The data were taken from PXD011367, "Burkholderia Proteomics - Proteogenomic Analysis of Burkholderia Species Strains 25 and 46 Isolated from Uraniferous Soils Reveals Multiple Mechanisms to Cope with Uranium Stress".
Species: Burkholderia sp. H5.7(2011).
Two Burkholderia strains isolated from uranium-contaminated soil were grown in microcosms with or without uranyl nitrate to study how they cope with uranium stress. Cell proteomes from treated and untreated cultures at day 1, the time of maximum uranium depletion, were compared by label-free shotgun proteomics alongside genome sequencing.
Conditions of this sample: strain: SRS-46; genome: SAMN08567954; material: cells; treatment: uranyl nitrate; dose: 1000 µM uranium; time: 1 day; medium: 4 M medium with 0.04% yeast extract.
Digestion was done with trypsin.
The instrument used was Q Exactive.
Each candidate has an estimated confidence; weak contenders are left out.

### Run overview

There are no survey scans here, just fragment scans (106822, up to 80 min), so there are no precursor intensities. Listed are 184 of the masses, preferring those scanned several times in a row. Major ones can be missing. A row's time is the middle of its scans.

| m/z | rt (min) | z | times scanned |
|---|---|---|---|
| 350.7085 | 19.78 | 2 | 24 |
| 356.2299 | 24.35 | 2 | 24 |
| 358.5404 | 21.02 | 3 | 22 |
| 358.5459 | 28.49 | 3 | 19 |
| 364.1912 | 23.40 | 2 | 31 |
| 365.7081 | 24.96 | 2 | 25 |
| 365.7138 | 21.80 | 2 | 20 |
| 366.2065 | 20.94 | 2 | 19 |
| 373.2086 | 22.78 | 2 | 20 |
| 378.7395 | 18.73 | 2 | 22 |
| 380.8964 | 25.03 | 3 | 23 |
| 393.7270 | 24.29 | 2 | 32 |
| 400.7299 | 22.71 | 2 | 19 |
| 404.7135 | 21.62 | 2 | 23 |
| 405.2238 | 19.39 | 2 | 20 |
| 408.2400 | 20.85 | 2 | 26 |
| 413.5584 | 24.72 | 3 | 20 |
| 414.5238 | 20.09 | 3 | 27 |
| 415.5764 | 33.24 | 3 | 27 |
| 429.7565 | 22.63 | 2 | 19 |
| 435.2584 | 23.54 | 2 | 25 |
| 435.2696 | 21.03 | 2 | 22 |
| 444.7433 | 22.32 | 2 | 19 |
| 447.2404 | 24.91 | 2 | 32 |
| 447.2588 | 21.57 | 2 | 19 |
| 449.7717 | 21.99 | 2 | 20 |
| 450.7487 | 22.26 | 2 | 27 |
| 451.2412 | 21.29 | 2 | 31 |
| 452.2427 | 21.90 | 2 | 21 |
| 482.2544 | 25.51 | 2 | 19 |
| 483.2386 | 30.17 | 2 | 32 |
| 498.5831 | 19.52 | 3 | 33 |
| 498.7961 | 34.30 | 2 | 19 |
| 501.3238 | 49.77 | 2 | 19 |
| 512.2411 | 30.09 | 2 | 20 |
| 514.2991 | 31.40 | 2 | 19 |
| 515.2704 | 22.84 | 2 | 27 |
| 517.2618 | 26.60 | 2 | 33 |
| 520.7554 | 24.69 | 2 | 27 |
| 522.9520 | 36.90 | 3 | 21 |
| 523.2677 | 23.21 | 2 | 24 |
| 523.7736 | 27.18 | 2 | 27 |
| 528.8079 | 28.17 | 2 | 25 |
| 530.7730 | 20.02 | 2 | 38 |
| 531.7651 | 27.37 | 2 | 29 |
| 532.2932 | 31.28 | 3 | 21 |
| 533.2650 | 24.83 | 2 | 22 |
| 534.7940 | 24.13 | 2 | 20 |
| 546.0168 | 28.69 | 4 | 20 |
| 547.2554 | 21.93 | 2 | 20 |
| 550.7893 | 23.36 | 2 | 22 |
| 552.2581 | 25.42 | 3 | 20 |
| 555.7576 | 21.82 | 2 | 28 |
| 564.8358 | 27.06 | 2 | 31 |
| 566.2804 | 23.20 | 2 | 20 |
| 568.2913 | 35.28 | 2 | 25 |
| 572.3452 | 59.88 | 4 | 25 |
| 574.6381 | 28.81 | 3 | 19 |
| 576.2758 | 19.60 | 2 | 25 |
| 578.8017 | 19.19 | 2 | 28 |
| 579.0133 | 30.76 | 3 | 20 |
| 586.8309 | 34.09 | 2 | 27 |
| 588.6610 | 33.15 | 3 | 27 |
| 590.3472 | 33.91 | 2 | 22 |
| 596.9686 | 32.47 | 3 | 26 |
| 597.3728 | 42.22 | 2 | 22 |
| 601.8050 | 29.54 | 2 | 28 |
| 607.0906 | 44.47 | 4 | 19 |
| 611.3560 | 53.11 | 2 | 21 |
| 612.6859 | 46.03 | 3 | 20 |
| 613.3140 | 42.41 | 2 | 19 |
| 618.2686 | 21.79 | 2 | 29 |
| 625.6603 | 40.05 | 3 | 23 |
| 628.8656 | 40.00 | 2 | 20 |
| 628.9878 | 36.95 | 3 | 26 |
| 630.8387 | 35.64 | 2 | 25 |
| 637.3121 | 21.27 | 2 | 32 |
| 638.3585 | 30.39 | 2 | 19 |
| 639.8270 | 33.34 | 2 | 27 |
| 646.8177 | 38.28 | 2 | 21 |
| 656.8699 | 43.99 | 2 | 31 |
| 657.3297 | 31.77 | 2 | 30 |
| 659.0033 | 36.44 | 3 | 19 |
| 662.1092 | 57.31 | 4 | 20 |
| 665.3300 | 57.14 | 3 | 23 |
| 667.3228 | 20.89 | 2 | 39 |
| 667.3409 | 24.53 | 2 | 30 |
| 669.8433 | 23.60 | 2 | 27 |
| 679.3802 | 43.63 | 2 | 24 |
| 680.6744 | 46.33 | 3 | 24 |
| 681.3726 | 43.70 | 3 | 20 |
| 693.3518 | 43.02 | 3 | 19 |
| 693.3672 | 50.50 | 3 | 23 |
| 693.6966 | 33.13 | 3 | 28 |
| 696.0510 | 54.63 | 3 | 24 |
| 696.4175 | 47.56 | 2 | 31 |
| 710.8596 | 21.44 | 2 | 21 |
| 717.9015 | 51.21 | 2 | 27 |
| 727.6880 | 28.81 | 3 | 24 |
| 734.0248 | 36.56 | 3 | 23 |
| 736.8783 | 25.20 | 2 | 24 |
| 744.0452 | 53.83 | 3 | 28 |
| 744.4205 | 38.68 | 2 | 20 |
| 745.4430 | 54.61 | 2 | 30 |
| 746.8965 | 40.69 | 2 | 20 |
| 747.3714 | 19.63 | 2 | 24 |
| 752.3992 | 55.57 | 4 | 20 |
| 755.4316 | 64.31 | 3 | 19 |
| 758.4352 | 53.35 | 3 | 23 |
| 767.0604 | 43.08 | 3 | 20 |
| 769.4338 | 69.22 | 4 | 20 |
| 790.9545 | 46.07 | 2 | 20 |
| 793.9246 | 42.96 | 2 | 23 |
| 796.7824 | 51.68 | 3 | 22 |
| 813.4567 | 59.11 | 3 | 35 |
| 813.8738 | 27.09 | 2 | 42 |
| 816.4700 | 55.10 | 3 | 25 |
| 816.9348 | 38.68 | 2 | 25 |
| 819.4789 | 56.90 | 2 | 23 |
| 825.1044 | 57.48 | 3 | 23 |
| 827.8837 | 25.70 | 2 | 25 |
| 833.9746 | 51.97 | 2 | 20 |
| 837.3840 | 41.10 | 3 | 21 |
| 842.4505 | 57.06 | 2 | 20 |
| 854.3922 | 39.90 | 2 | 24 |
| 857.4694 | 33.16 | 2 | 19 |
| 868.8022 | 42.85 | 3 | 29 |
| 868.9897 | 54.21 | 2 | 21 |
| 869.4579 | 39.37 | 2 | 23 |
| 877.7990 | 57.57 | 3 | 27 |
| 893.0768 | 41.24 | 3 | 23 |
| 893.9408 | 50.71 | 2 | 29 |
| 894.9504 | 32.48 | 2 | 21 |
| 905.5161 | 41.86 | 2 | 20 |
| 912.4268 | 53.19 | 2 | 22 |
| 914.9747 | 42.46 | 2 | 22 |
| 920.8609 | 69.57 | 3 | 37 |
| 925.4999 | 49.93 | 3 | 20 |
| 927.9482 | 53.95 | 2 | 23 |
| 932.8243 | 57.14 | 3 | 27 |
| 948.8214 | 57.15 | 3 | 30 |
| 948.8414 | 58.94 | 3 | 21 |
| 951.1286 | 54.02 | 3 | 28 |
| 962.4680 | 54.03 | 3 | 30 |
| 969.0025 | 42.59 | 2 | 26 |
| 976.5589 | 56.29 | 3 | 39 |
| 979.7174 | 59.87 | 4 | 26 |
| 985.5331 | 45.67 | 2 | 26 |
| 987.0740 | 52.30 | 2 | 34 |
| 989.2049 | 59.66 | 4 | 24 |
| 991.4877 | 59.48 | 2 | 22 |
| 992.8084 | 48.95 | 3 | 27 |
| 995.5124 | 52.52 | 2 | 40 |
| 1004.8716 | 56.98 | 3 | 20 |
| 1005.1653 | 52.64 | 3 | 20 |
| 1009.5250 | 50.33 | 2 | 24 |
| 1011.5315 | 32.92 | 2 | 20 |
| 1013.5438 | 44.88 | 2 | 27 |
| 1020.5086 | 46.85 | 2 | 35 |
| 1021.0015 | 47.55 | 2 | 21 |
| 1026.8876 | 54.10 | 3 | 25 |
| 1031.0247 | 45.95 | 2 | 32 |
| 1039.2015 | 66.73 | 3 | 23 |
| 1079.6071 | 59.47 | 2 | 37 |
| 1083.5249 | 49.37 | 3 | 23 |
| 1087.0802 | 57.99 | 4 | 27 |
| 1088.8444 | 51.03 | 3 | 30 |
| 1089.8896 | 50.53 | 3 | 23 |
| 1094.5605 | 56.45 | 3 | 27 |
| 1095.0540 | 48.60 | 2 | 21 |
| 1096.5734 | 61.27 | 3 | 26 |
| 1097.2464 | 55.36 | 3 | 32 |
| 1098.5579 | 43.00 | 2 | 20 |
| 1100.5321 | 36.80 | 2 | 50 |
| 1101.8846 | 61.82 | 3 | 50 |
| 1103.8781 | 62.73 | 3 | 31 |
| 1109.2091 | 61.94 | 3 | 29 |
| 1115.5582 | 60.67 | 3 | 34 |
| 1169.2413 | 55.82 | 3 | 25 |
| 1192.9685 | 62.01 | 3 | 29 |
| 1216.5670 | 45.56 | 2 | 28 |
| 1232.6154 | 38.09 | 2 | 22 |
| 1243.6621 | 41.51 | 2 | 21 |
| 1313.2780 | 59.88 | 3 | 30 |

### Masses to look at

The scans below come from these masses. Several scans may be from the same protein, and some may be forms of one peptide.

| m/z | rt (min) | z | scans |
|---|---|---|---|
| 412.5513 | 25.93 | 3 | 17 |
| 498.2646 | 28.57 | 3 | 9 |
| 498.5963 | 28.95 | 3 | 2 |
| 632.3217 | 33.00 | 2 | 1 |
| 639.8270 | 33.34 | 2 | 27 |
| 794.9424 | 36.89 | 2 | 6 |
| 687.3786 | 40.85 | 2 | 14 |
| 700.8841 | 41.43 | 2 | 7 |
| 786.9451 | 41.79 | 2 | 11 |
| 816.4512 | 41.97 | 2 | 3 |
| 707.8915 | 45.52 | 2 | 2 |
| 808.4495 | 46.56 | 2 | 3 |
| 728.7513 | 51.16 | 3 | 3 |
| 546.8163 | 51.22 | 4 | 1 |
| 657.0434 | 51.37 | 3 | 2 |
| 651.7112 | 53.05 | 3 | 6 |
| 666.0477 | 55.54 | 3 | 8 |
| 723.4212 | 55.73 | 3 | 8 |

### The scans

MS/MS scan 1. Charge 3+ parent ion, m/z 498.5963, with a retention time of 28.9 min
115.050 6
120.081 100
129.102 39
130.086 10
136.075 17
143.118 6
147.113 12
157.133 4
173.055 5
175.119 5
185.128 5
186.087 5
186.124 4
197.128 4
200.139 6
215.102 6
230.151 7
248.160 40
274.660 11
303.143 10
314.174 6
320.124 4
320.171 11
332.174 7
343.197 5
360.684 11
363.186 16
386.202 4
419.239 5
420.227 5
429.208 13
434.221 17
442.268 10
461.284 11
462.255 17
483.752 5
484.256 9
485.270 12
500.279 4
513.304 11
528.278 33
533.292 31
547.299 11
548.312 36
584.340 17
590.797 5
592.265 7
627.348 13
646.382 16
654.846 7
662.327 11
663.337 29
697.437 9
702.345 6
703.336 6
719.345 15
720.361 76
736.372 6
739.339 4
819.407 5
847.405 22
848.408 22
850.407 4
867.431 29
Peak identities: 147.113 = y1 +K; 461.284 = y4 +ARS; 548.312 = y5 +S; 274.660 = y5 2+; 663.337 = y6 +D; 332.174 = y6 2+; 720.361 = y7 +G; 360.684 = y7 2+; 867.431 = y8 +F; 434.221 = y8 2+; 483.752 = y9 2+ +V; 533.292 = y10 2+ +V; 590.797 = y11 2+ +D; 654.846 = y12 2+ +K; 115.050 = b1 +(+43.01)-A; 186.087 = b2 +A; 429.208 = b4 +KD; 528.278 = b5 +V; 627.348 = b6 +V; 314.174 = b6 2+; 129.102 = y1-H2O; 130.086 = y1-NH3; 702.345 = y7-H2O; 703.336 = y7-NH3; 850.407 = y8-NH3; 500.279 = a5; 173.055 = int GD; 200.139 = int AK; 215.102 = int DV; 320.124 = int FGD; 343.197 = int KDV; 442.268 = int KDVV; 120.081 = Imm-F
Leading candidate: (+43.01)-AAKDVVFGDSARSK, probability 0.85
From: Chaperonin GroEL (groEL, Q9ZFE0, Burkholderia cepacia)

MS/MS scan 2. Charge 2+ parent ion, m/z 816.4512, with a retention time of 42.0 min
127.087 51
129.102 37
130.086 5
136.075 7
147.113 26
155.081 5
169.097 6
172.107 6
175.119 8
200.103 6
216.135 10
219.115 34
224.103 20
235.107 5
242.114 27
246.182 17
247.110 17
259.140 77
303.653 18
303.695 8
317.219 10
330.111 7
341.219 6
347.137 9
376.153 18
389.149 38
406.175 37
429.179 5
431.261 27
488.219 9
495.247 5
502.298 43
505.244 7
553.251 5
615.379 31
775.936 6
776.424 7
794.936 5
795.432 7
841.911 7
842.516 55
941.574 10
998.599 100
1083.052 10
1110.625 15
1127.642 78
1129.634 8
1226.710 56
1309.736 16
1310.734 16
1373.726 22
Peak identities: 147.113 = y1 +K; 246.182 = y2 +V; 317.219 = y3 +A; 431.261 = y4 +N; 502.298 = y5 +A; 615.379 = y6 +L; 842.516 = y8 +NI; 941.574 = y9 +V; 998.599 = y10 +G; 1127.642 = y11 +E; 1226.710 = y12 +V; 259.140 = b2 +SK(+43.01); 406.175 = b3 +M(+15.99); 505.244 = b4 +V; 129.102 = y1-H2O; 130.086 = y1-NH3; 1110.625 = y11-NH3; 242.114 = b2-NH3; 389.149 = b3-NH3; 488.219 = b4-NH3; 219.115 = int M(+15.99)V-CO; 247.110 = int M(+15.99)V; 341.219 = int NIL; 376.153 = int M(+15.99)VE
Leading candidate: SK(+43.01)M(+15.99)VEGVNILANAVK, probability 0.85
From: Chaperonin GroEL (groEL, Q9ZFE0, Burkholderia cepacia)

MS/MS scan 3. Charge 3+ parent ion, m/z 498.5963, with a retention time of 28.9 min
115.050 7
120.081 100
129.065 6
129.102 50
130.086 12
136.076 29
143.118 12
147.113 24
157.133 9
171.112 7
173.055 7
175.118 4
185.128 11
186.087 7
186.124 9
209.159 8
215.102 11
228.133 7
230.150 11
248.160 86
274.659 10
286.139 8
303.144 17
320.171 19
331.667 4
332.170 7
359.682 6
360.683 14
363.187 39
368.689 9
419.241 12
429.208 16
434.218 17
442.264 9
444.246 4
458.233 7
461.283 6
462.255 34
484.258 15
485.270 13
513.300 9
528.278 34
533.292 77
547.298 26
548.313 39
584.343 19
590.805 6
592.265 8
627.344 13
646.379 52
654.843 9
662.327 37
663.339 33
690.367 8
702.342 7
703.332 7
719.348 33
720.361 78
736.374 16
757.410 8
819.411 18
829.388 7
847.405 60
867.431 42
The same precursor as scan 1 and at about the same time. The peaks in common include scan 1's y6 2+, y7, y7 2+, y8, y8 2+, y10 2+, y11 2+ and y12 2+.
Peak identities: 147.113 = y1 +K; 461.283 = y4 +ARS; 548.313 = y5 +S; 274.659 = y5 2+; 663.339 = y6 +D; 332.170 = y6 2+; 720.361 = y7 +G; 360.683 = y7 2+; 867.431 = y8 +F; 434.218 = y8 2+; 533.292 = y10 2+ +VV; 590.805 = y11 2+ +D; 654.843 = y12 2+ +K; 690.367 = y13 2+ +A; 115.050 = b1 +(+43.01)-A; 186.087 = b2 +A; 429.208 = b4 +KD; 528.278 = b5 +V; 627.344 = b6 +V; 129.102 = y1-H2O; 130.086 = y1-NH3; 702.342 = y7-H2O; 703.332 = y7-NH3; 173.055 = int GD; 215.102 = int DV; 442.264 = int KDVV; 120.081 = Imm-F
Leading candidate: (+43.01)-AAKDVVFGDSARSK, probability 0.85
From: Chaperonin GroEL (groEL, Q9ZFE0, Burkholderia cepacia)

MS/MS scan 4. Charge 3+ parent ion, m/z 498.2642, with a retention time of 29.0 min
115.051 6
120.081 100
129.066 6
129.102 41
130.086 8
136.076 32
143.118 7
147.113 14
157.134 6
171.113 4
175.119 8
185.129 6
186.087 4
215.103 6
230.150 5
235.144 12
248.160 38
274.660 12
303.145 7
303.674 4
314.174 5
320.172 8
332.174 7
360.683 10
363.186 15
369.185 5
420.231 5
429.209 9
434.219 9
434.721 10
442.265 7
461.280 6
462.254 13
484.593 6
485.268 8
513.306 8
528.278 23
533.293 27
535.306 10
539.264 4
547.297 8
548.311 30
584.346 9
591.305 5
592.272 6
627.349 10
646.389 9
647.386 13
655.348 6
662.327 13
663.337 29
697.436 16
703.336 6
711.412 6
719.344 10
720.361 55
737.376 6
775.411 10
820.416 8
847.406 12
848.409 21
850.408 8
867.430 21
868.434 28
Against scan 1, this peptide measures about 1.00 Da lighter. The peaks in common include that scan's y5 2+, y6, y6 2+, y7, y7 2+, y8, y8 2+ and y10 2+.
Peak identities: 147.113 = y1 +K; 461.280 = y4 +ARS; 548.311 = y5 +S; 274.660 = y5 2+; 663.337 = y6 +D; 332.174 = y6 2+; 720.361 = y7 +G; 360.683 = y7 2+; 867.430 = y8 +F; 434.219 = y8 2+; 533.293 = y10 2+ +VV; 129.102 = y1-H2O; 130.086 = y1-NH3; 703.336 = y7-NH3; 850.408 = y8-NH3; 442.265 = int KDVV; 120.081 = Imm-F; 434.721 = y8 2+ iso1
Leading candidate: (+42.01)-AAKDVVFGDSARSK, probability 0.95
From: Chaperonin GroEL (groEL, Q9ZFE0, Burkholderia cepacia)

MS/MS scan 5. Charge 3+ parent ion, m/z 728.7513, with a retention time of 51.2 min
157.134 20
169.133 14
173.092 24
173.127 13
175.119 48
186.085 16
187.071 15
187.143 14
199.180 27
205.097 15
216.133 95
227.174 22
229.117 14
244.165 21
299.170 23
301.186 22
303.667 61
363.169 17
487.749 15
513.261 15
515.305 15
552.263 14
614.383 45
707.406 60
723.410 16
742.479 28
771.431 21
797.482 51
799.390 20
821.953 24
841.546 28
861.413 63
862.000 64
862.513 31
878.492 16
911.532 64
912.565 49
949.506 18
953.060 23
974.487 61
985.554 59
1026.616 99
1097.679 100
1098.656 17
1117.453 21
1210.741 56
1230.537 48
Peak identities: 244.165 = y2 +PK; 301.186 = y3 +G; 515.305 = y5 +TL; 614.383 = y6 +V; 742.479 = y7 +K; 841.546 = y8 +V; 912.565 = y9 +A; 1026.616 = y10 +N; 1097.679 = y11 +A; 1210.741 = y12 +L; 797.482 = y16 2+; 862.000 = y17 2+ +E; 911.532 = y18 2+ +V; 216.133 = b2 +SK; 363.169 = b3 +M(+15.99); 861.413 = b8; 974.487 = b9 +I; 487.749 = b9 2+; 299.170 = b3-CH4SO; 186.085 = int AN; 187.071 = int EG; 199.180 = int IL-CO; 227.174 = int IL; 229.117 = int VE
Leading candidate: SKM(+15.99)VEGVNILANAVKVTLGPK, probability 0.99
From: Chaperonin GroEL (groEL, Q9ZFE0, Burkholderia cepacia)

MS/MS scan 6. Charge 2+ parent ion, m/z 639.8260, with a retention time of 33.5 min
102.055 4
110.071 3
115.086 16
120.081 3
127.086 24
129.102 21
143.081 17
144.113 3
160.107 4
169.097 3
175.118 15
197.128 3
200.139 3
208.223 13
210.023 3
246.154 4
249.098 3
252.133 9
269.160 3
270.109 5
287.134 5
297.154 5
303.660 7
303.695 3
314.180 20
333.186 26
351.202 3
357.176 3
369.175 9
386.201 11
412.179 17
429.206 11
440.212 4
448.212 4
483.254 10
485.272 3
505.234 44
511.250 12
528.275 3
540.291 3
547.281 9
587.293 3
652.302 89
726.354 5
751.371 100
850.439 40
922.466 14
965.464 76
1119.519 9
Relative to scan 1, this peptide measures about 215.13 Da lighter. Recurring here: that scan's b4 and b5. Shifted by that mass: that scan's y4 to 246.154 (y2 here), y5 to 333.186 (y3 here), y6 to 448.212 (y4 here), y7 to 505.234 (y5 here), y8 to 652.302 (y6 here).
Peak identities: 175.118 = y1 +R; 246.154 = y2 +A; 333.186 = y3 +S; 448.212 = y4 +D; 505.234 = y5 +G; 652.302 = y6 +F; 751.371 = y7 +V; 850.439 = y8 +V; 965.464 = y9 +D; 143.081 = b2 +AA; 314.180 = b3 +K(+43.01); 429.206 = b4 +D; 528.275 = b5 +V; 297.154 = b3-NH3; 412.179 = b4-NH3; 511.250 = b5-NH3; 115.086 = a2; 287.134 = int K(+43.01)D; 386.201 = int K(+43.01)DV; 485.272 = int K(+43.01)DVV; 120.081 = Imm-F
Leading candidate: AAK(+43.01)DVVFGDSAR, probability 0.85; or (+43.01)-AAKDVVFGDSAR, probability 0.05
The doubt is over which residue is modified.
From: Chaperonin GroEL (groEL, Q9ZFE0, Burkholderia cepacia)

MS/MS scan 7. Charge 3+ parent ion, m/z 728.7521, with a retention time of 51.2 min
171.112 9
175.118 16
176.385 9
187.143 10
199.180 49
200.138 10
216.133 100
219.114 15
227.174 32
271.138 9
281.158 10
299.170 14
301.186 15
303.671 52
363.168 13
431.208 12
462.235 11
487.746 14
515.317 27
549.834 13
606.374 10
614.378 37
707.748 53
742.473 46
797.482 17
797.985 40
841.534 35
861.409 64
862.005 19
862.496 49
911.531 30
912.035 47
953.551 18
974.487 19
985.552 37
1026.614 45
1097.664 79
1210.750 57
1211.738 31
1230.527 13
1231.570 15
Same precursor as scan 5 and at about the same time. Shared peaks include scan 5's y7, y8, y10, y11, y12, y16 2+, y17 2+ and y18 2+.
Peak identities: 301.186 = y3 +GPK; 515.317 = y5 +TL; 614.378 = y6 +V; 742.473 = y7 +K; 841.534 = y8 +V; 1026.614 = y10 +NA; 1097.664 = y11 +A; 1210.750 = y12 +L; 797.482 = y16 2+; 862.005 = y17 2+ +E; 911.531 = y18 2+ +V; 216.133 = b2 +SK; 363.168 = b3 +M(+15.99); 462.235 = b4 +V; 861.409 = b8; 431.208 = b8 2+; 974.487 = b9 +I; 487.746 = b9 2+; 299.170 = b3-CH4SO; 171.112 = int AV; 199.180 = int IL-CO; 227.174 = int IL; 271.138 = int GVN; 912.035 = y18 2+ iso1
Leading candidate: SKM(+15.99)VEGVNILANAVKVTLGPK, probability 0.99
From: Chaperonin GroEL (groEL, Q9ZFE0, Burkholderia cepacia)

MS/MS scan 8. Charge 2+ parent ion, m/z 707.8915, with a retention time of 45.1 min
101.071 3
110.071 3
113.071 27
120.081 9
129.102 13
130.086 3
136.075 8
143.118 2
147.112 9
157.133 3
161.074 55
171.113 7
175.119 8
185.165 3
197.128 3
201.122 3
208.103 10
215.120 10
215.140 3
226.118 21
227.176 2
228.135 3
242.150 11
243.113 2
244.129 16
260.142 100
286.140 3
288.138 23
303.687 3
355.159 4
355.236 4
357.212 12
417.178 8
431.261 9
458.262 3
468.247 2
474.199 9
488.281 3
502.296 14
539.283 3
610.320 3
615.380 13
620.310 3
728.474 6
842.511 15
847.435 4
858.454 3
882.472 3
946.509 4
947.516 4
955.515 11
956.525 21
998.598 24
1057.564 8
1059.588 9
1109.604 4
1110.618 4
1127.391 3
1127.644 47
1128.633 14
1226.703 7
Compared with scan 2, this peptide measures about 217.12 Da lighter. Recurring here: that scan's y1, y4, y5, y6, y8, y10, y11 and y12.
Peak identities: 147.112 = y1 +K; 431.261 = y4 +NAV; 502.296 = y5 +A; 615.380 = y6 +L; 728.474 = y7 +I; 842.511 = y8 +N; 998.598 = y10 +GV; 1127.644 = y11 +E; 1226.703 = y12 +V; 288.138 = b2 +(+57.02)-MV; 417.178 = b3 +E; 474.199 = b4 +G; 129.102 = y1-H2O; 130.086 = y1-NH3; 1110.618 = y11-NH3; 161.074 = a1; 260.142 = a2; 143.118 = int AV-CO; 171.113 = int AV; 227.176 = int IL; 228.135 = int NI; 286.140 = int VEG
Leading candidate: (+57.02)-MVEGVNILANAVK, probability 0.50; or M(+57.02)VEGVNILANAVK, probability 0.35
The doubt is over which residue is modified.
From: Chaperonin GroEL (groEL, Q9ZFE0, Burkholderia cepacia)

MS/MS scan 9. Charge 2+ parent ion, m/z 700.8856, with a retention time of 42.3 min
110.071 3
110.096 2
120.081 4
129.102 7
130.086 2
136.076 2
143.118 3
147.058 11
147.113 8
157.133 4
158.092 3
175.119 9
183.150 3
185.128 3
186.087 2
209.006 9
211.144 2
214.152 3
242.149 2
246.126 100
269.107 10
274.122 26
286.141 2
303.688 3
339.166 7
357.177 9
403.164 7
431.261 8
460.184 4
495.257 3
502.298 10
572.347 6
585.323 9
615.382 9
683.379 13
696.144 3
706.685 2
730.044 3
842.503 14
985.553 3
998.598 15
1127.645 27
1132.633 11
Compared with scan 2, the neutral mass is about 231.13 Da lighter. Shared peaks include scan 2's y1, y4, y5, y6, y8, y10 and y11.
Peak identities: 147.113 = y1 +K; 431.261 = y4 +NAV; 502.298 = y5 +A; 615.382 = y6 +L; 842.503 = y8 +NI; 998.598 = y10 +GV; 1127.645 = y11 +E; 274.122 = b2 +(+43.01)-MV; 403.164 = b3 +E; 460.184 = b4 +G; 129.102 = y1-H2O; 130.086 = y1-NH3; 147.058 = a1; 246.126 = a2; 157.133 = int LA-CO; 158.092 = int AN-CO; 185.128 = int LA; 186.087 = int AN; 286.141 = int VEG
Leading candidate: (+43.01)-MVEGVNILANAVK, probability 0.85
From: Chaperonin GroEL (groEL, Q9ZFE0, Burkholderia cepacia)

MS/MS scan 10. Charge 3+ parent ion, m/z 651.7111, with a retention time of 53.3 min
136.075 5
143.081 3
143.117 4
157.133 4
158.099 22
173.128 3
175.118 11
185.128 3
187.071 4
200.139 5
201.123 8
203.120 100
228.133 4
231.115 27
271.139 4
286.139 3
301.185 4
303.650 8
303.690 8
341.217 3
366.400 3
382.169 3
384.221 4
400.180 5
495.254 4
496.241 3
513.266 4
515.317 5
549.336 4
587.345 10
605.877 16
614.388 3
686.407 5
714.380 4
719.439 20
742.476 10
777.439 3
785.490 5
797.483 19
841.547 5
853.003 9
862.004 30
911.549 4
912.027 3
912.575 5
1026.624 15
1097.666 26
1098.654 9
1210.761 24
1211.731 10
Compared with scan 5, the neutral mass is about 231.12 Da lighter. The peaks in common include scan 5's y8, y9, y10, y11, y12, y16 2+, y17 2+ and y18 2+.
Peak identities: 301.185 = y3 +GPK; 515.317 = y5 +TL; 614.388 = y6 +V; 742.476 = y7 +K; 841.547 = y8 +V; 912.575 = y9 +A; 1026.624 = y10 +N; 1097.666 = y11 +A; 549.336 = y11 2+; 1210.761 = y12 +L; 605.877 = y12 2+; 719.439 = y14 2+ +NI; 797.483 = y16 2+ +GV; 862.004 = y17 2+ +E; 911.549 = y18 2+ +V; 231.115 = b2 +MV; 853.003 = y17-H2O 2+; 203.120 = a2; 157.133 = int LA-CO; 173.128 = int VT-CO; 185.128 = int LA; 187.071 = int EG; 200.139 = int NI-CO; 201.123 = int VT; 228.133 = int NI; 271.139 = int GVN; 286.139 = int VEG; 341.217 = int NIL; 384.221 = int GVNI; 400.180 = int EGVN
Leading candidate: MVEGVNILANAVKVTLGPK, probability 0.99
From: Chaperonin GroEL (groEL, Q9ZFE0, Burkholderia cepacia)

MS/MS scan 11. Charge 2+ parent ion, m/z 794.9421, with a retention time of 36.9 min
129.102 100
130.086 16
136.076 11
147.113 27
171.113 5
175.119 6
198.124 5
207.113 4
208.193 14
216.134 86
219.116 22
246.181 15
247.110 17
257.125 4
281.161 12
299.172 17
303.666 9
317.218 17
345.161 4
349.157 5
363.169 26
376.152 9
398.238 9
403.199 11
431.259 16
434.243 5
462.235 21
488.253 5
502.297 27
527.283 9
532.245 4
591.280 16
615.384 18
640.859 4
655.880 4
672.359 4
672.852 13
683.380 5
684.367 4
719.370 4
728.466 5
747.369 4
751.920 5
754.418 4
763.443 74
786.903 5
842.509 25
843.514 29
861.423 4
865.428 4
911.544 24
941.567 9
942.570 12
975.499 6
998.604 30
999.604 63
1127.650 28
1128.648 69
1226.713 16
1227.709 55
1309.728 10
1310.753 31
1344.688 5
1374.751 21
Against scan 2, the neutral mass is about 43.02 Da lighter. The peaks in common include that scan's y4, y5, y6, y8, y9, y10, y11 and y12. Moved by the same mass: scan 2's b4 to 462.235.
Peak identities: 147.113 = y1 +K; 246.181 = y2 +V; 317.218 = y3 +A; 431.259 = y4 +N; 502.297 = y5 +A; 615.384 = y6 +L; 728.466 = y7 +I; 842.509 = y8 +N; 941.567 = y9 +V; 998.604 = y10 +G; 1127.650 = y11 +E; 1226.713 = y12 +V; 216.134 = b2 +SK; 363.169 = b3 +M(+15.99); 462.235 = b4 +V; 591.280 = b5 +E; 747.369 = b7 +GV; 861.423 = b8 +N; 672.359 = b13 2+; 129.102 = y1-H2O; 130.086 = y1-NH3; 198.124 = b2-H2O; 299.172 = b3-CH4SO; 345.161 = b3-H2O; 398.238 = b4-CH4SO; 527.283 = b5-CH4SO; 434.243 = a4; 719.370 = a7; 257.125 = int ANA; 376.152 = int M(+15.99)VE
Leading candidate: SKM(+15.99)VEGVNILANAVK, probability 0.99
From: Chaperonin GroEL (groEL, Q9ZFE0, Burkholderia cepacia)

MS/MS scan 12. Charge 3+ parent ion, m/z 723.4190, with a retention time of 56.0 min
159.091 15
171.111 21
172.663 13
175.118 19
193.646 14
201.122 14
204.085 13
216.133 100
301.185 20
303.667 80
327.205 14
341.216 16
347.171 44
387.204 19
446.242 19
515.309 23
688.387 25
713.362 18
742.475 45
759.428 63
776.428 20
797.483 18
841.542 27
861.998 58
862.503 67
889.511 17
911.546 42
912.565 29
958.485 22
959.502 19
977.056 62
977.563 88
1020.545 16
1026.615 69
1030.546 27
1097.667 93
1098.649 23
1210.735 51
Relative to scan 5, this peptide measures about 16.00 Da lighter. The peaks in common include scan 5's y8, y9, y10, y11, y12, y16 2+, y17 2+ and y18 2+. Moved by the same mass: scan 5's b3 to 347.171, b9 to 958.485.
Peak identities: 301.185 = y3 +GPK; 515.309 = y5 +TL; 742.475 = y7 +KV; 841.542 = y8 +V; 912.565 = y9 +A; 1026.615 = y10 +N; 1097.667 = y11 +A; 1210.735 = y12 +L; 797.483 = y16 2+; 861.998 = y17 2+ +E; 911.546 = y18 2+ +V; 977.056 = y19 2+ +M; 216.133 = b2 +SK; 347.171 = b3 +M; 446.242 = b4 +V; 958.485 = b9; 713.362 = b7-H2O; 171.111 = int AV; 201.122 = int VT; 341.216 = int NIL; 862.503 = y17 2+ iso1; 977.563 = y19 2+ iso1
Leading candidate: SKMVEGVNILANAVKVTLGPK, probability 0.99
From: Chaperonin GroEL (groEL, Q9ZFE0, Burkholderia cepacia)

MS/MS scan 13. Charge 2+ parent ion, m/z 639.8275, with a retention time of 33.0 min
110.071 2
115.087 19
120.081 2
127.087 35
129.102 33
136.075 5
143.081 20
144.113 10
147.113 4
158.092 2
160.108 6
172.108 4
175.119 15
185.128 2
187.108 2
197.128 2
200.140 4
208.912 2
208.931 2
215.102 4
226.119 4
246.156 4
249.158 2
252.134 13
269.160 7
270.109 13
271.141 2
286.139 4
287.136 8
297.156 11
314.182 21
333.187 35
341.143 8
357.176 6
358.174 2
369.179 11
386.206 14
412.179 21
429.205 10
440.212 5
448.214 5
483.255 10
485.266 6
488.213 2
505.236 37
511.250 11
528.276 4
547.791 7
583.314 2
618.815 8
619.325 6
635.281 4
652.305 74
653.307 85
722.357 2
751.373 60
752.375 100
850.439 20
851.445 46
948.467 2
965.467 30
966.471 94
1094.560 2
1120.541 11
The same precursor as scan 6. Shared peaks include that scan's y2, y3, y4, y5, y6, y7, y8 and y9.
Peak identities: 175.119 = y1 +R; 246.156 = y2 +A; 333.187 = y3 +S; 448.214 = y4 +D; 505.236 = y5 +G; 652.305 = y6 +F; 751.373 = y7 +V; 850.439 = y8 +V; 965.467 = y9 +D; 143.081 = b2 +AA; 314.182 = b3 +K(+43.01); 429.205 = b4 +D; 528.276 = b5 +V; 158.092 = y1-NH3; 488.213 = y5-NH3; 635.281 = y6-NH3; 297.156 = b3-NH3; 412.179 = b4-NH3; 511.250 = b5-NH3; 115.087 = a2; 187.108 = int DV-CO; 215.102 = int DV; 287.136 = int K(+43.01)D; 358.174 = int AK(+43.01)D; 386.206 = int K(+43.01)DV; 120.081 = Imm-F
Leading candidate: AAK(+43.01)DVVFGDSAR, probability 0.90
From: Chaperonin GroEL (groEL, Q9ZFE0, Burkholderia cepacia)

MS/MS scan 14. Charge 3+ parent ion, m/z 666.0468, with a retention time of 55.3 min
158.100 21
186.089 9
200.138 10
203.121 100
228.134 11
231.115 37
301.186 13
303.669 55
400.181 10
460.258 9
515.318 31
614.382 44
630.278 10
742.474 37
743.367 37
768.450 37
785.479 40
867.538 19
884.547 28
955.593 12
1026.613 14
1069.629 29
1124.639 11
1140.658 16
Compared with scan 10, this peptide measures about 43.01 Da heavier. The peaks in common include scan 10's b2, y3, y5 and y6. Shifted by that mass: that scan's y7 to 785.479, y8 to 884.547, y9 to 955.593, y10 to 1069.629, y11 to 1140.658.
Peak identities: 301.186 = y3 +GPK; 515.318 = y5 +TL; 614.382 = y6 +V; 785.479 = y7 +K(+43.01); 884.547 = y8 +V; 955.593 = y9 +A; 1069.629 = y10 +N; 1140.658 = y11 +A; 231.115 = b2 +MV; 630.278 = b6; 743.367 = b7 +I; 768.450 = y7-NH3; 867.538 = y8-NH3; 203.121 = a2; 200.138 = int NI-CO; 228.134 = int NI; 400.181 = int EGVN
Leading candidate: MVEGVNILANAVK(+43.01)VTLGPK, probability 0.90
From: Chaperonin GroEL (groEL, Q9ZFE0, Burkholderia cepacia)

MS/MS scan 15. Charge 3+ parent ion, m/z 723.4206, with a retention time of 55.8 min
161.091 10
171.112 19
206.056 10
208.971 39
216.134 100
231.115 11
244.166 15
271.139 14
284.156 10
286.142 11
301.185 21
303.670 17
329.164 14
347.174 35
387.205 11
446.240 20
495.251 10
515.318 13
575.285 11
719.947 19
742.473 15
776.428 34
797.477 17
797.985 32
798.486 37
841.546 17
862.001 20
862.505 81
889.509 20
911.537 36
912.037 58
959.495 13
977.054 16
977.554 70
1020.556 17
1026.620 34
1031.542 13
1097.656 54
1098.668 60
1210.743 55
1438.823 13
Same precursor as scan 12 and at about the same time. Shared peaks include that scan's y8, y10, y11, y12, y16 2+, y17 2+, y18 2+ and y19 2+.
Peak identities: 244.166 = y2 +PK; 301.185 = y3 +G; 515.318 = y5 +TL; 742.473 = y7 +KV; 841.546 = y8 +V; 1026.620 = y10 +NA; 1097.656 = y11 +A; 1210.743 = y12 +L; 797.477 = y16 2+; 862.001 = y17 2+ +E; 911.537 = y18 2+ +V; 977.054 = y19 2+ +M; 216.134 = b2 +SK; 347.174 = b3 +M; 446.240 = b4 +V; 575.285 = b5 +E; 284.156 = y3-NH3; 329.164 = b3-H2O; 171.112 = int AV; 231.115 = int MV; 271.139 = int GVN; 797.985 = y16 2+ iso1; 798.486 = y16 2+ iso2; 912.037 = y18 2+ iso1; 1098.668 = y11 iso1
Leading candidate: SKMVEGVNILANAVKVTLGPK, probability 0.99
From: Chaperonin GroEL (groEL, Q9ZFE0, Burkholderia cepacia)

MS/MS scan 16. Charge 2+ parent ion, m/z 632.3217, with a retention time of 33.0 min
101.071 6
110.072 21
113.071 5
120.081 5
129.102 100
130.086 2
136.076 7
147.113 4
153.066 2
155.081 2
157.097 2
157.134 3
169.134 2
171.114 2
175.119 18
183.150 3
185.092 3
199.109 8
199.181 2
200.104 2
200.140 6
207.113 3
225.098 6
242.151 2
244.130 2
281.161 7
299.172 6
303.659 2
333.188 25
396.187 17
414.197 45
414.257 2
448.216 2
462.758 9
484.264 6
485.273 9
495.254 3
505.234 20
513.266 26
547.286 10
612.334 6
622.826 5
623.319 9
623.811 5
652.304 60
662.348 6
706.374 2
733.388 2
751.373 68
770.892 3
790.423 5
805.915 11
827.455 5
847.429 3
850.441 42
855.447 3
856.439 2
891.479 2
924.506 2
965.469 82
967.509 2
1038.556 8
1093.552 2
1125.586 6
Against scan 6, this peptide measures about 15.01 Da lighter. The peaks in common include scan 6's y1, y3, y4, y5, y6, y7, y8 and y9. Moved by the same mass: scan 6's b3 to 299.172, b4 to 414.197, b5 to 513.266.
Peak identities: 175.119 = y1 +R; 333.188 = y3 +SA; 448.216 = y4 +D; 505.234 = y5 +G; 652.304 = y6 +F; 751.373 = y7 +V; 850.441 = y8 +V; 965.469 = y9 +D; 547.286 = y10 2+ +K; 299.172 = b3 +(+27.99)-AAK; 414.197 = b4 +D; 513.266 = b5 +V; 612.334 = b6 +V; 153.066 = b2-H2O; 281.161 = b3-H2O; 396.187 = b4-H2O; 495.254 = b5-H2O; 485.273 = a5; 623.319 = p-H2O 2+; 623.811 = p-NH3 2+; 200.140 = int AK; 244.130 = int KD; 120.081 = Imm-F
Leading candidate: (+27.99)-AAKDVVFGDSAR, probability 0.85
From: Chaperonin GroEL (groEL, Q9ZFE0, Burkholderia cepacia)

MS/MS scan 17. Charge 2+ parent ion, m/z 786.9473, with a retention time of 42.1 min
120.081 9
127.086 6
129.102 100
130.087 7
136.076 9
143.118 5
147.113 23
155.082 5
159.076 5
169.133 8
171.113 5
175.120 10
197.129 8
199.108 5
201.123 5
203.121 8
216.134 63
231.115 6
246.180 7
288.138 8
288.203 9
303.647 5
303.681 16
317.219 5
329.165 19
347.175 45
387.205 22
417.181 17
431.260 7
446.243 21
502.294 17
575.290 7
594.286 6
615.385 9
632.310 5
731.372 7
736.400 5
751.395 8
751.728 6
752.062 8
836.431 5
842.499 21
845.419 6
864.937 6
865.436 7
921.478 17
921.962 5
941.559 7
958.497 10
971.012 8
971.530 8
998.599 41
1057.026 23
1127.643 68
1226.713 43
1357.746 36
Against scan 11, this peptide measures about 15.99 Da lighter. Recurring here: scan 11's y4, y5, y6, y8, y9, y10, y11 and y12. Moved by the same mass: scan 11's b3 to 347.175, b4 to 446.243, b5 to 575.290, b7 to 731.372, b8 to 845.419.
Peak identities: 147.113 = y1 +K; 246.180 = y2 +V; 317.219 = y3 +A; 431.260 = y4 +N; 502.294 = y5 +A; 615.385 = y6 +L; 842.499 = y8 +NI; 941.559 = y9 +V; 998.599 = y10 +G; 1127.643 = y11 +E; 1226.713 = y12 +V; 1357.746 = y13 +M; 216.134 = b2 +SK; 347.175 = b3 +M; 446.243 = b4 +V; 575.290 = b5 +E; 632.310 = b6 +G; 731.372 = b7 +V; 845.419 = b8 +N; 958.497 = b9 +I; 129.102 = y1-H2O; 130.087 = y1-NH3; 199.108 = b2-NH3; 329.165 = b3-H2O; 143.118 = int AV-CO; 171.113 = int AV; 203.121 = int MV-CO; 231.115 = int MV; 417.181 = int MVEG
Leading candidate: SKMVEGVNILANAVK, probability 0.99
From: Chaperonin GroEL (groEL, Q9ZFE0, Burkholderia cepacia)

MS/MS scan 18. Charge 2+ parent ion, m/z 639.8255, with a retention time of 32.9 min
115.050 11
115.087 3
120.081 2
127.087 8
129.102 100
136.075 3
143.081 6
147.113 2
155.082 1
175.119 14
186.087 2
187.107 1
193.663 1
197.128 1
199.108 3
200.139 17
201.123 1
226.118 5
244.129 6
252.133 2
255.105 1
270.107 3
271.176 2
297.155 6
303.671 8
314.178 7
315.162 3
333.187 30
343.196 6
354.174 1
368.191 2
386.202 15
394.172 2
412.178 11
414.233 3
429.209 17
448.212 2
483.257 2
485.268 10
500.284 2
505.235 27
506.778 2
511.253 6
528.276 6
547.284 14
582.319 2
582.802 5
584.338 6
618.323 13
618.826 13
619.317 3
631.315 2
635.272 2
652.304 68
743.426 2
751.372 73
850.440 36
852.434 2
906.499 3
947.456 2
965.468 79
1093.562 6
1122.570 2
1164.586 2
Same precursor as scan 6. A modification may sit on another residue here, which would move the fragments between the two sites. The peaks in common include that scan's y1, y3, y4, y5, y6, y7, y8 and y9.
Peak identities: 175.119 = y1 +R; 333.187 = y3 +SA; 448.212 = y4 +D; 505.235 = y5 +G; 652.304 = y6 +F; 751.372 = y7 +V; 850.440 = y8 +V; 965.468 = y9 +D; 1093.562 = y10 +K; 547.284 = y10 2+; 582.802 = y11 2+ +A; 115.050 = b1 +(+43.01)-A; 186.087 = b2 +A; 314.178 = b3 +K; 429.209 = b4 +D; 528.276 = b5 +V; 635.272 = y6-NH3; 947.456 = y9-H2O; 297.155 = b3-NH3; 412.178 = b4-NH3; 511.253 = b5-NH3; 500.284 = a5; 631.315 = p-NH3 2+; 200.139 = int AK; 244.129 = int KD; 343.196 = int KDV; 414.233 = int AKDV; 120.081 = Imm-F
Leading candidate: (+43.01)-AAKDVVFGDSAR, probability 0.90
From: Chaperonin GroEL (groEL, Q9ZFE0, Burkholderia cepacia)

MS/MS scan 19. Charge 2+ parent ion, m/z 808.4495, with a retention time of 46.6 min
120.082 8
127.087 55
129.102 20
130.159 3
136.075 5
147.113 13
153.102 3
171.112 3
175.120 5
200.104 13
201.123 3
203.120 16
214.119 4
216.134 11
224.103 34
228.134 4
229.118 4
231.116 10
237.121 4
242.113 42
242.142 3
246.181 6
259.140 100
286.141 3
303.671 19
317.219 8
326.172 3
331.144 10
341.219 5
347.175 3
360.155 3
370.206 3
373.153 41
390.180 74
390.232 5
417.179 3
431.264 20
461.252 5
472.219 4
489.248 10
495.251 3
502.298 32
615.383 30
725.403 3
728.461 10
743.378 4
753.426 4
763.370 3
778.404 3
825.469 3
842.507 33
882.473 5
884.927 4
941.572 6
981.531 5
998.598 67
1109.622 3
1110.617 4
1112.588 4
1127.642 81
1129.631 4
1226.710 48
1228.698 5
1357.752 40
Relative to scan 2, the neutral mass is about 16.00 Da lighter. Shared peaks include scan 2's y4, y5, y6, y8, y9, y10, y11 and y12. Moved by the same mass: scan 2's b3 to 390.180, b4 to 489.248.
Peak identities: 147.113 = y1 +K; 246.181 = y2 +V; 317.219 = y3 +A; 431.264 = y4 +N; 502.298 = y5 +A; 615.383 = y6 +L; 728.461 = y7 +I; 842.507 = y8 +N; 941.572 = y9 +V; 998.598 = y10 +G; 1127.642 = y11 +E; 1226.710 = y12 +V; 1357.752 = y13 +M; 259.140 = b2 +SK(+43.01); 390.180 = b3 +M; 489.248 = b4 +V; 129.102 = y1-H2O; 1109.622 = y11-H2O; 1110.617 = y11-NH3; 242.113 = b2-NH3; 373.153 = b3-NH3; 472.219 = b4-NH3; 461.252 = a4; 171.112 = int AV; 201.123 = int VE-CO; 203.120 = int MV-CO; 214.119 = int VN; 228.134 = int NI; 229.118 = int VE; 231.116 = int MV; 286.141 = int VEG; 341.219 = int NIL; 370.206 = int LANA; 417.179 = int MVEG
Leading candidate: SK(+43.01)MVEGVNILANAVK, probability 0.90
From: Chaperonin GroEL (groEL, Q9ZFE0, Burkholderia cepacia)

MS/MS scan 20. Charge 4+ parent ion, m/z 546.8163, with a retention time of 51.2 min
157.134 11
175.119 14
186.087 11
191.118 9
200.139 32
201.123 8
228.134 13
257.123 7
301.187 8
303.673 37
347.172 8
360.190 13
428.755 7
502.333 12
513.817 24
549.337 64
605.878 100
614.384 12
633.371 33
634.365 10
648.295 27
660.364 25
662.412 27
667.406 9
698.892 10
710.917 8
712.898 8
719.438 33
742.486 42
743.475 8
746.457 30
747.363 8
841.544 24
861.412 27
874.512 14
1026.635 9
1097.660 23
Same neutral mass as scan 7, in a different charge state and at about the same time. Shared peaks include scan 7's b8, y3, y6, y7, y8, y10 and y11.
Peak identities: 301.187 = y3 +GPK; 614.384 = y6 +VTL; 742.486 = y7 +K; 841.544 = y8 +V; 1026.635 = y10 +NA; 513.817 = y10 2+; 1097.660 = y11 +A; 549.337 = y11 2+; 605.878 = y12 2+ +L; 662.412 = y13 2+ +I; 719.438 = y14 2+ +N; 648.295 = b6; 747.363 = b7 +V; 861.412 = b8 +N; 710.917 = y14-NH3 2+; 186.087 = int AN; 200.139 = int NI-CO; 201.123 = int VT; 228.134 = int NI; 257.123 = int ANA
Leading candidate: SKM(+15.99)VEGVNILANAVKVTLGPK, probability 0.99
From: Chaperonin GroEL (groEL, Q9ZFE0, Burkholderia cepacia)
Looks chimeric with: AFQLMTLLR [z=2] - 175.119 = y1; 347.172 = b3; 502.333 = y4; 633.371 = y5; 746.457 = y6; 874.512 = y7

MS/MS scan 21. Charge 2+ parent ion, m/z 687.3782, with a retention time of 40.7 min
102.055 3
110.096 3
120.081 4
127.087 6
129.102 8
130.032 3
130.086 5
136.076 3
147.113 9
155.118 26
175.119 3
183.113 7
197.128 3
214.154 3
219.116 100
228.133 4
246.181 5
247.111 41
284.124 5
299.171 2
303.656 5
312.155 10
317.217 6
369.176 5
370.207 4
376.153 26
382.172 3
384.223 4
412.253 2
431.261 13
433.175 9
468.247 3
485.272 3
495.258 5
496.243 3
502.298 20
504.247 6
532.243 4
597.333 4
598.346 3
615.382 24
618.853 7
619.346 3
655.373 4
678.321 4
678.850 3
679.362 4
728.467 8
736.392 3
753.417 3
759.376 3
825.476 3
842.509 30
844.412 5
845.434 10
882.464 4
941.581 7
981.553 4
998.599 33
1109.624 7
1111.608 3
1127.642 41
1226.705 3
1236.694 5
Relative to scan 11, the neutral mass is about 215.13 Da lighter. The peaks in common include scan 11's y5, y6, y7, y8, y9, y10, y11 and y12. Moved by the same mass: that scan's b4 to 247.111 (b2 here), b5 to 376.153 (b3 here), b7 to 532.243 (b5 here).
Peak identities: 147.113 = y1 +K; 246.181 = y2 +V; 317.217 = y3 +A; 431.261 = y4 +N; 502.298 = y5 +A; 615.382 = y6 +L; 728.467 = y7 +I; 842.509 = y8 +N; 941.581 = y9 +V; 998.599 = y10 +G; 1127.642 = y11 +E; 1226.705 = y12 +V; 247.111 = b2 +M(+15.99)V; 376.153 = b3 +E; 433.175 = b4 +G; 532.243 = b5 +V; 759.376 = b7 +NI; 129.102 = y1-H2O; 130.086 = y1-NH3; 485.272 = y5-NH3; 825.476 = y8-NH3; 1109.624 = y11-H2O; 183.113 = b2-CH4SO; 312.155 = b3-CH4SO; 369.176 = b4-CH4SO; 468.247 = b5-CH4SO; 219.116 = a2; 504.247 = a5; 655.373 = p-CH4SO 2+; 228.133 = int NI; 299.171 = int LAN; 370.207 = int LANA; 384.223 = int GVNI; 412.253 = int NILA; 102.055 = Imm-E
Leading candidate: M(+15.99)VEGVNILANAVK, probability 0.99
From: Chaperonin GroEL (groEL, Q9ZFE0, Burkholderia cepacia)

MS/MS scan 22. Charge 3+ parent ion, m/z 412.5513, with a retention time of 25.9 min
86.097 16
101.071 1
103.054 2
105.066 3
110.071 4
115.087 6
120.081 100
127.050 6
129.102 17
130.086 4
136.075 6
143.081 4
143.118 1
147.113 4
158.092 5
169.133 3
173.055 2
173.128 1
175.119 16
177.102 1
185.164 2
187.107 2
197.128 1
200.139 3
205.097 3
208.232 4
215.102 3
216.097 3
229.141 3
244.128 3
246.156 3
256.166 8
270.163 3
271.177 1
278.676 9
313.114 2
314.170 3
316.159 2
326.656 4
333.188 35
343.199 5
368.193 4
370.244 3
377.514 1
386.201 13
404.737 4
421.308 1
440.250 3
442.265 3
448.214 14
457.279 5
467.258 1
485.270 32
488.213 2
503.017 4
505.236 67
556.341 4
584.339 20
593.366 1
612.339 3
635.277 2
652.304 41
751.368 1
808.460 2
Compared with scan 16, this peptide measures about 28.00 Da lighter. The peaks in common include scan 16's y1, y3, y4, y5, y6 and y7. Moved by the same mass: that scan's b3 to 271.177, b4 to 386.201, b5 to 485.270, b6 to 584.339.
Peak identities: 175.119 = y1 +R; 246.156 = y2 +A; 333.188 = y3 +S; 448.214 = y4 +D; 505.236 = y5 +G; 652.304 = y6 +F; 326.656 = y6 2+; 751.368 = y7 +V; 143.081 = b2 +AA; 271.177 = b3 +K; 386.201 = b4 +D; 485.270 = b5 +V; 584.339 = b6 +V; 158.092 = y1-NH3; 316.159 = y3-NH3; 216.097 = y4-NH3 2+; 488.213 = y5-NH3; 635.277 = y6-NH3; 368.193 = b4-H2O; 467.258 = b5-H2O; 115.087 = a2; 457.279 = a5; 556.341 = a6; 173.055 = int GD; 177.102 = int FG-CO; 187.107 = int DV-CO; 200.139 = int AK; 205.097 = int FG; 215.102 = int DV; 244.128 = int KD; 314.170 = int DVV; 343.199 = int KDV; 442.265 = int KDVV; 120.081 = Imm-F
Leading candidate: AAKDVVFGDSAR, probability 0.99
From: Chaperonin GroEL (groEL, Q9ZFE0, Burkholderia cepacia)

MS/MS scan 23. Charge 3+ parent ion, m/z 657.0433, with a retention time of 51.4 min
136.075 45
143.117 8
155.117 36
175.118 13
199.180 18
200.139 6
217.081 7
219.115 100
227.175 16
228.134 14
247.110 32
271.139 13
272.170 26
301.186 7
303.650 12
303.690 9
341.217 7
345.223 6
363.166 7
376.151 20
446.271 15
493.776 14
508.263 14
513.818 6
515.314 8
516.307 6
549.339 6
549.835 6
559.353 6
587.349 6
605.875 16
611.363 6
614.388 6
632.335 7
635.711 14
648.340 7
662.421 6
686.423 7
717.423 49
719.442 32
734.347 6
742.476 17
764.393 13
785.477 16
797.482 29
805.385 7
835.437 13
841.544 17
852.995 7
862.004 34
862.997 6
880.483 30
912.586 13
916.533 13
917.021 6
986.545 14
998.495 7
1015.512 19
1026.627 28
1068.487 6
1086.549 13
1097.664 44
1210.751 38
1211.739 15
Relative to scan 10, this peptide measures about 16.00 Da heavier. Recurring here: that scan's y10, y11, y11 2+, y12, y12 2+, y14 2+, y16 2+ and y17 2+. Shifted by that mass: scan 10's b2 to 247.110.
Peak identities: 301.186 = y3 +GPK; 515.314 = y5 +TL; 614.388 = y6 +V; 742.476 = y7 +K; 841.544 = y8 +V; 912.586 = y9 +A; 1026.627 = y10 +N; 513.818 = y10 2+; 1097.664 = y11 +A; 549.339 = y11 2+; 1210.751 = y12 +L; 605.875 = y12 2+; 662.421 = y13 2+ +I; 719.442 = y14 2+ +N; 797.482 = y16 2+ +GV; 862.004 = y17 2+ +E; 247.110 = b2 +M(+15.99)V; 376.151 = b3 +E; 852.995 = y17-H2O 2+; 219.115 = a2; 635.711 = p-CH4SO 3+; 199.180 = int IL-CO; 200.139 = int NI-CO; 227.175 = int IL; 228.134 = int NI; 271.139 = int GVN; 341.217 = int NIL
Leading candidate: M(+15.99)VEGVNILANAVKVTLGPK, probability 0.99
From: Chaperonin GroEL (groEL, Q9ZFE0, Burkholderia cepacia)

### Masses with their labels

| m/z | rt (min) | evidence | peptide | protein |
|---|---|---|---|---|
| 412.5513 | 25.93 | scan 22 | AAKDVVFGDSAR | groEL |
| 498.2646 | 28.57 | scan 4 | (+42.01)-AAKDVVFGDSARSK | groEL |
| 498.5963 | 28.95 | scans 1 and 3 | (+43.01)-AAKDVVFGDSARSK | groEL |
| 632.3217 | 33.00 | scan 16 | (+27.99)-AAKDVVFGDSAR | groEL |
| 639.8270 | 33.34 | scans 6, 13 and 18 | AAK(+43.01)DVVFGDSAR | groEL |
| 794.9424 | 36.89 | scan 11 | SKM(+15.99)VEGVNILANAVK | groEL |
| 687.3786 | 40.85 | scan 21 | M(+15.99)VEGVNILANAVK | groEL |
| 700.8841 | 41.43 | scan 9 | (+43.01)-MVEGVNILANAVK | groEL |
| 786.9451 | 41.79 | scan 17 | SKMVEGVNILANAVK | groEL |
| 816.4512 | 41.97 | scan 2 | SK(+43.01)M(+15.99)VEGVNILANAVK | groEL |
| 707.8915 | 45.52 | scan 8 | (+57.02)-MVEGVNILANAVK (site uncertain) | groEL |
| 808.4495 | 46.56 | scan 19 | SK(+43.01)MVEGVNILANAVK | groEL |
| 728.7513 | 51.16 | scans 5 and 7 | SKM(+15.99)VEGVNILANAVKVTLGPK | groEL |
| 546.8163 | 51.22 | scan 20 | SKM(+15.99)VEGVNILANAVKVTLGPK | groEL |
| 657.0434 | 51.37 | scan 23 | M(+15.99)VEGVNILANAVKVTLGPK | groEL |
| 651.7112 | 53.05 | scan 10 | MVEGVNILANAVKVTLGPK | groEL |
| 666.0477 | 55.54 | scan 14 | MVEGVNILANAVK(+43.01)VTLGPK | groEL |
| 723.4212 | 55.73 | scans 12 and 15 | SKMVEGVNILANAVKVTLGPK | groEL |

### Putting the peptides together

- Scans 1, 2, 3, 4, 5, 6, 7, 8, 9, 10, 11, 12, 13, 14, 15, 16, 17, 18, 19, 20, 21, 22 and 23: 6 peptides of Chaperonin GroEL (groEL, Q9ZFE0, Burkholderia cepacia). These scans cover residues 2-34 of its 546 residues.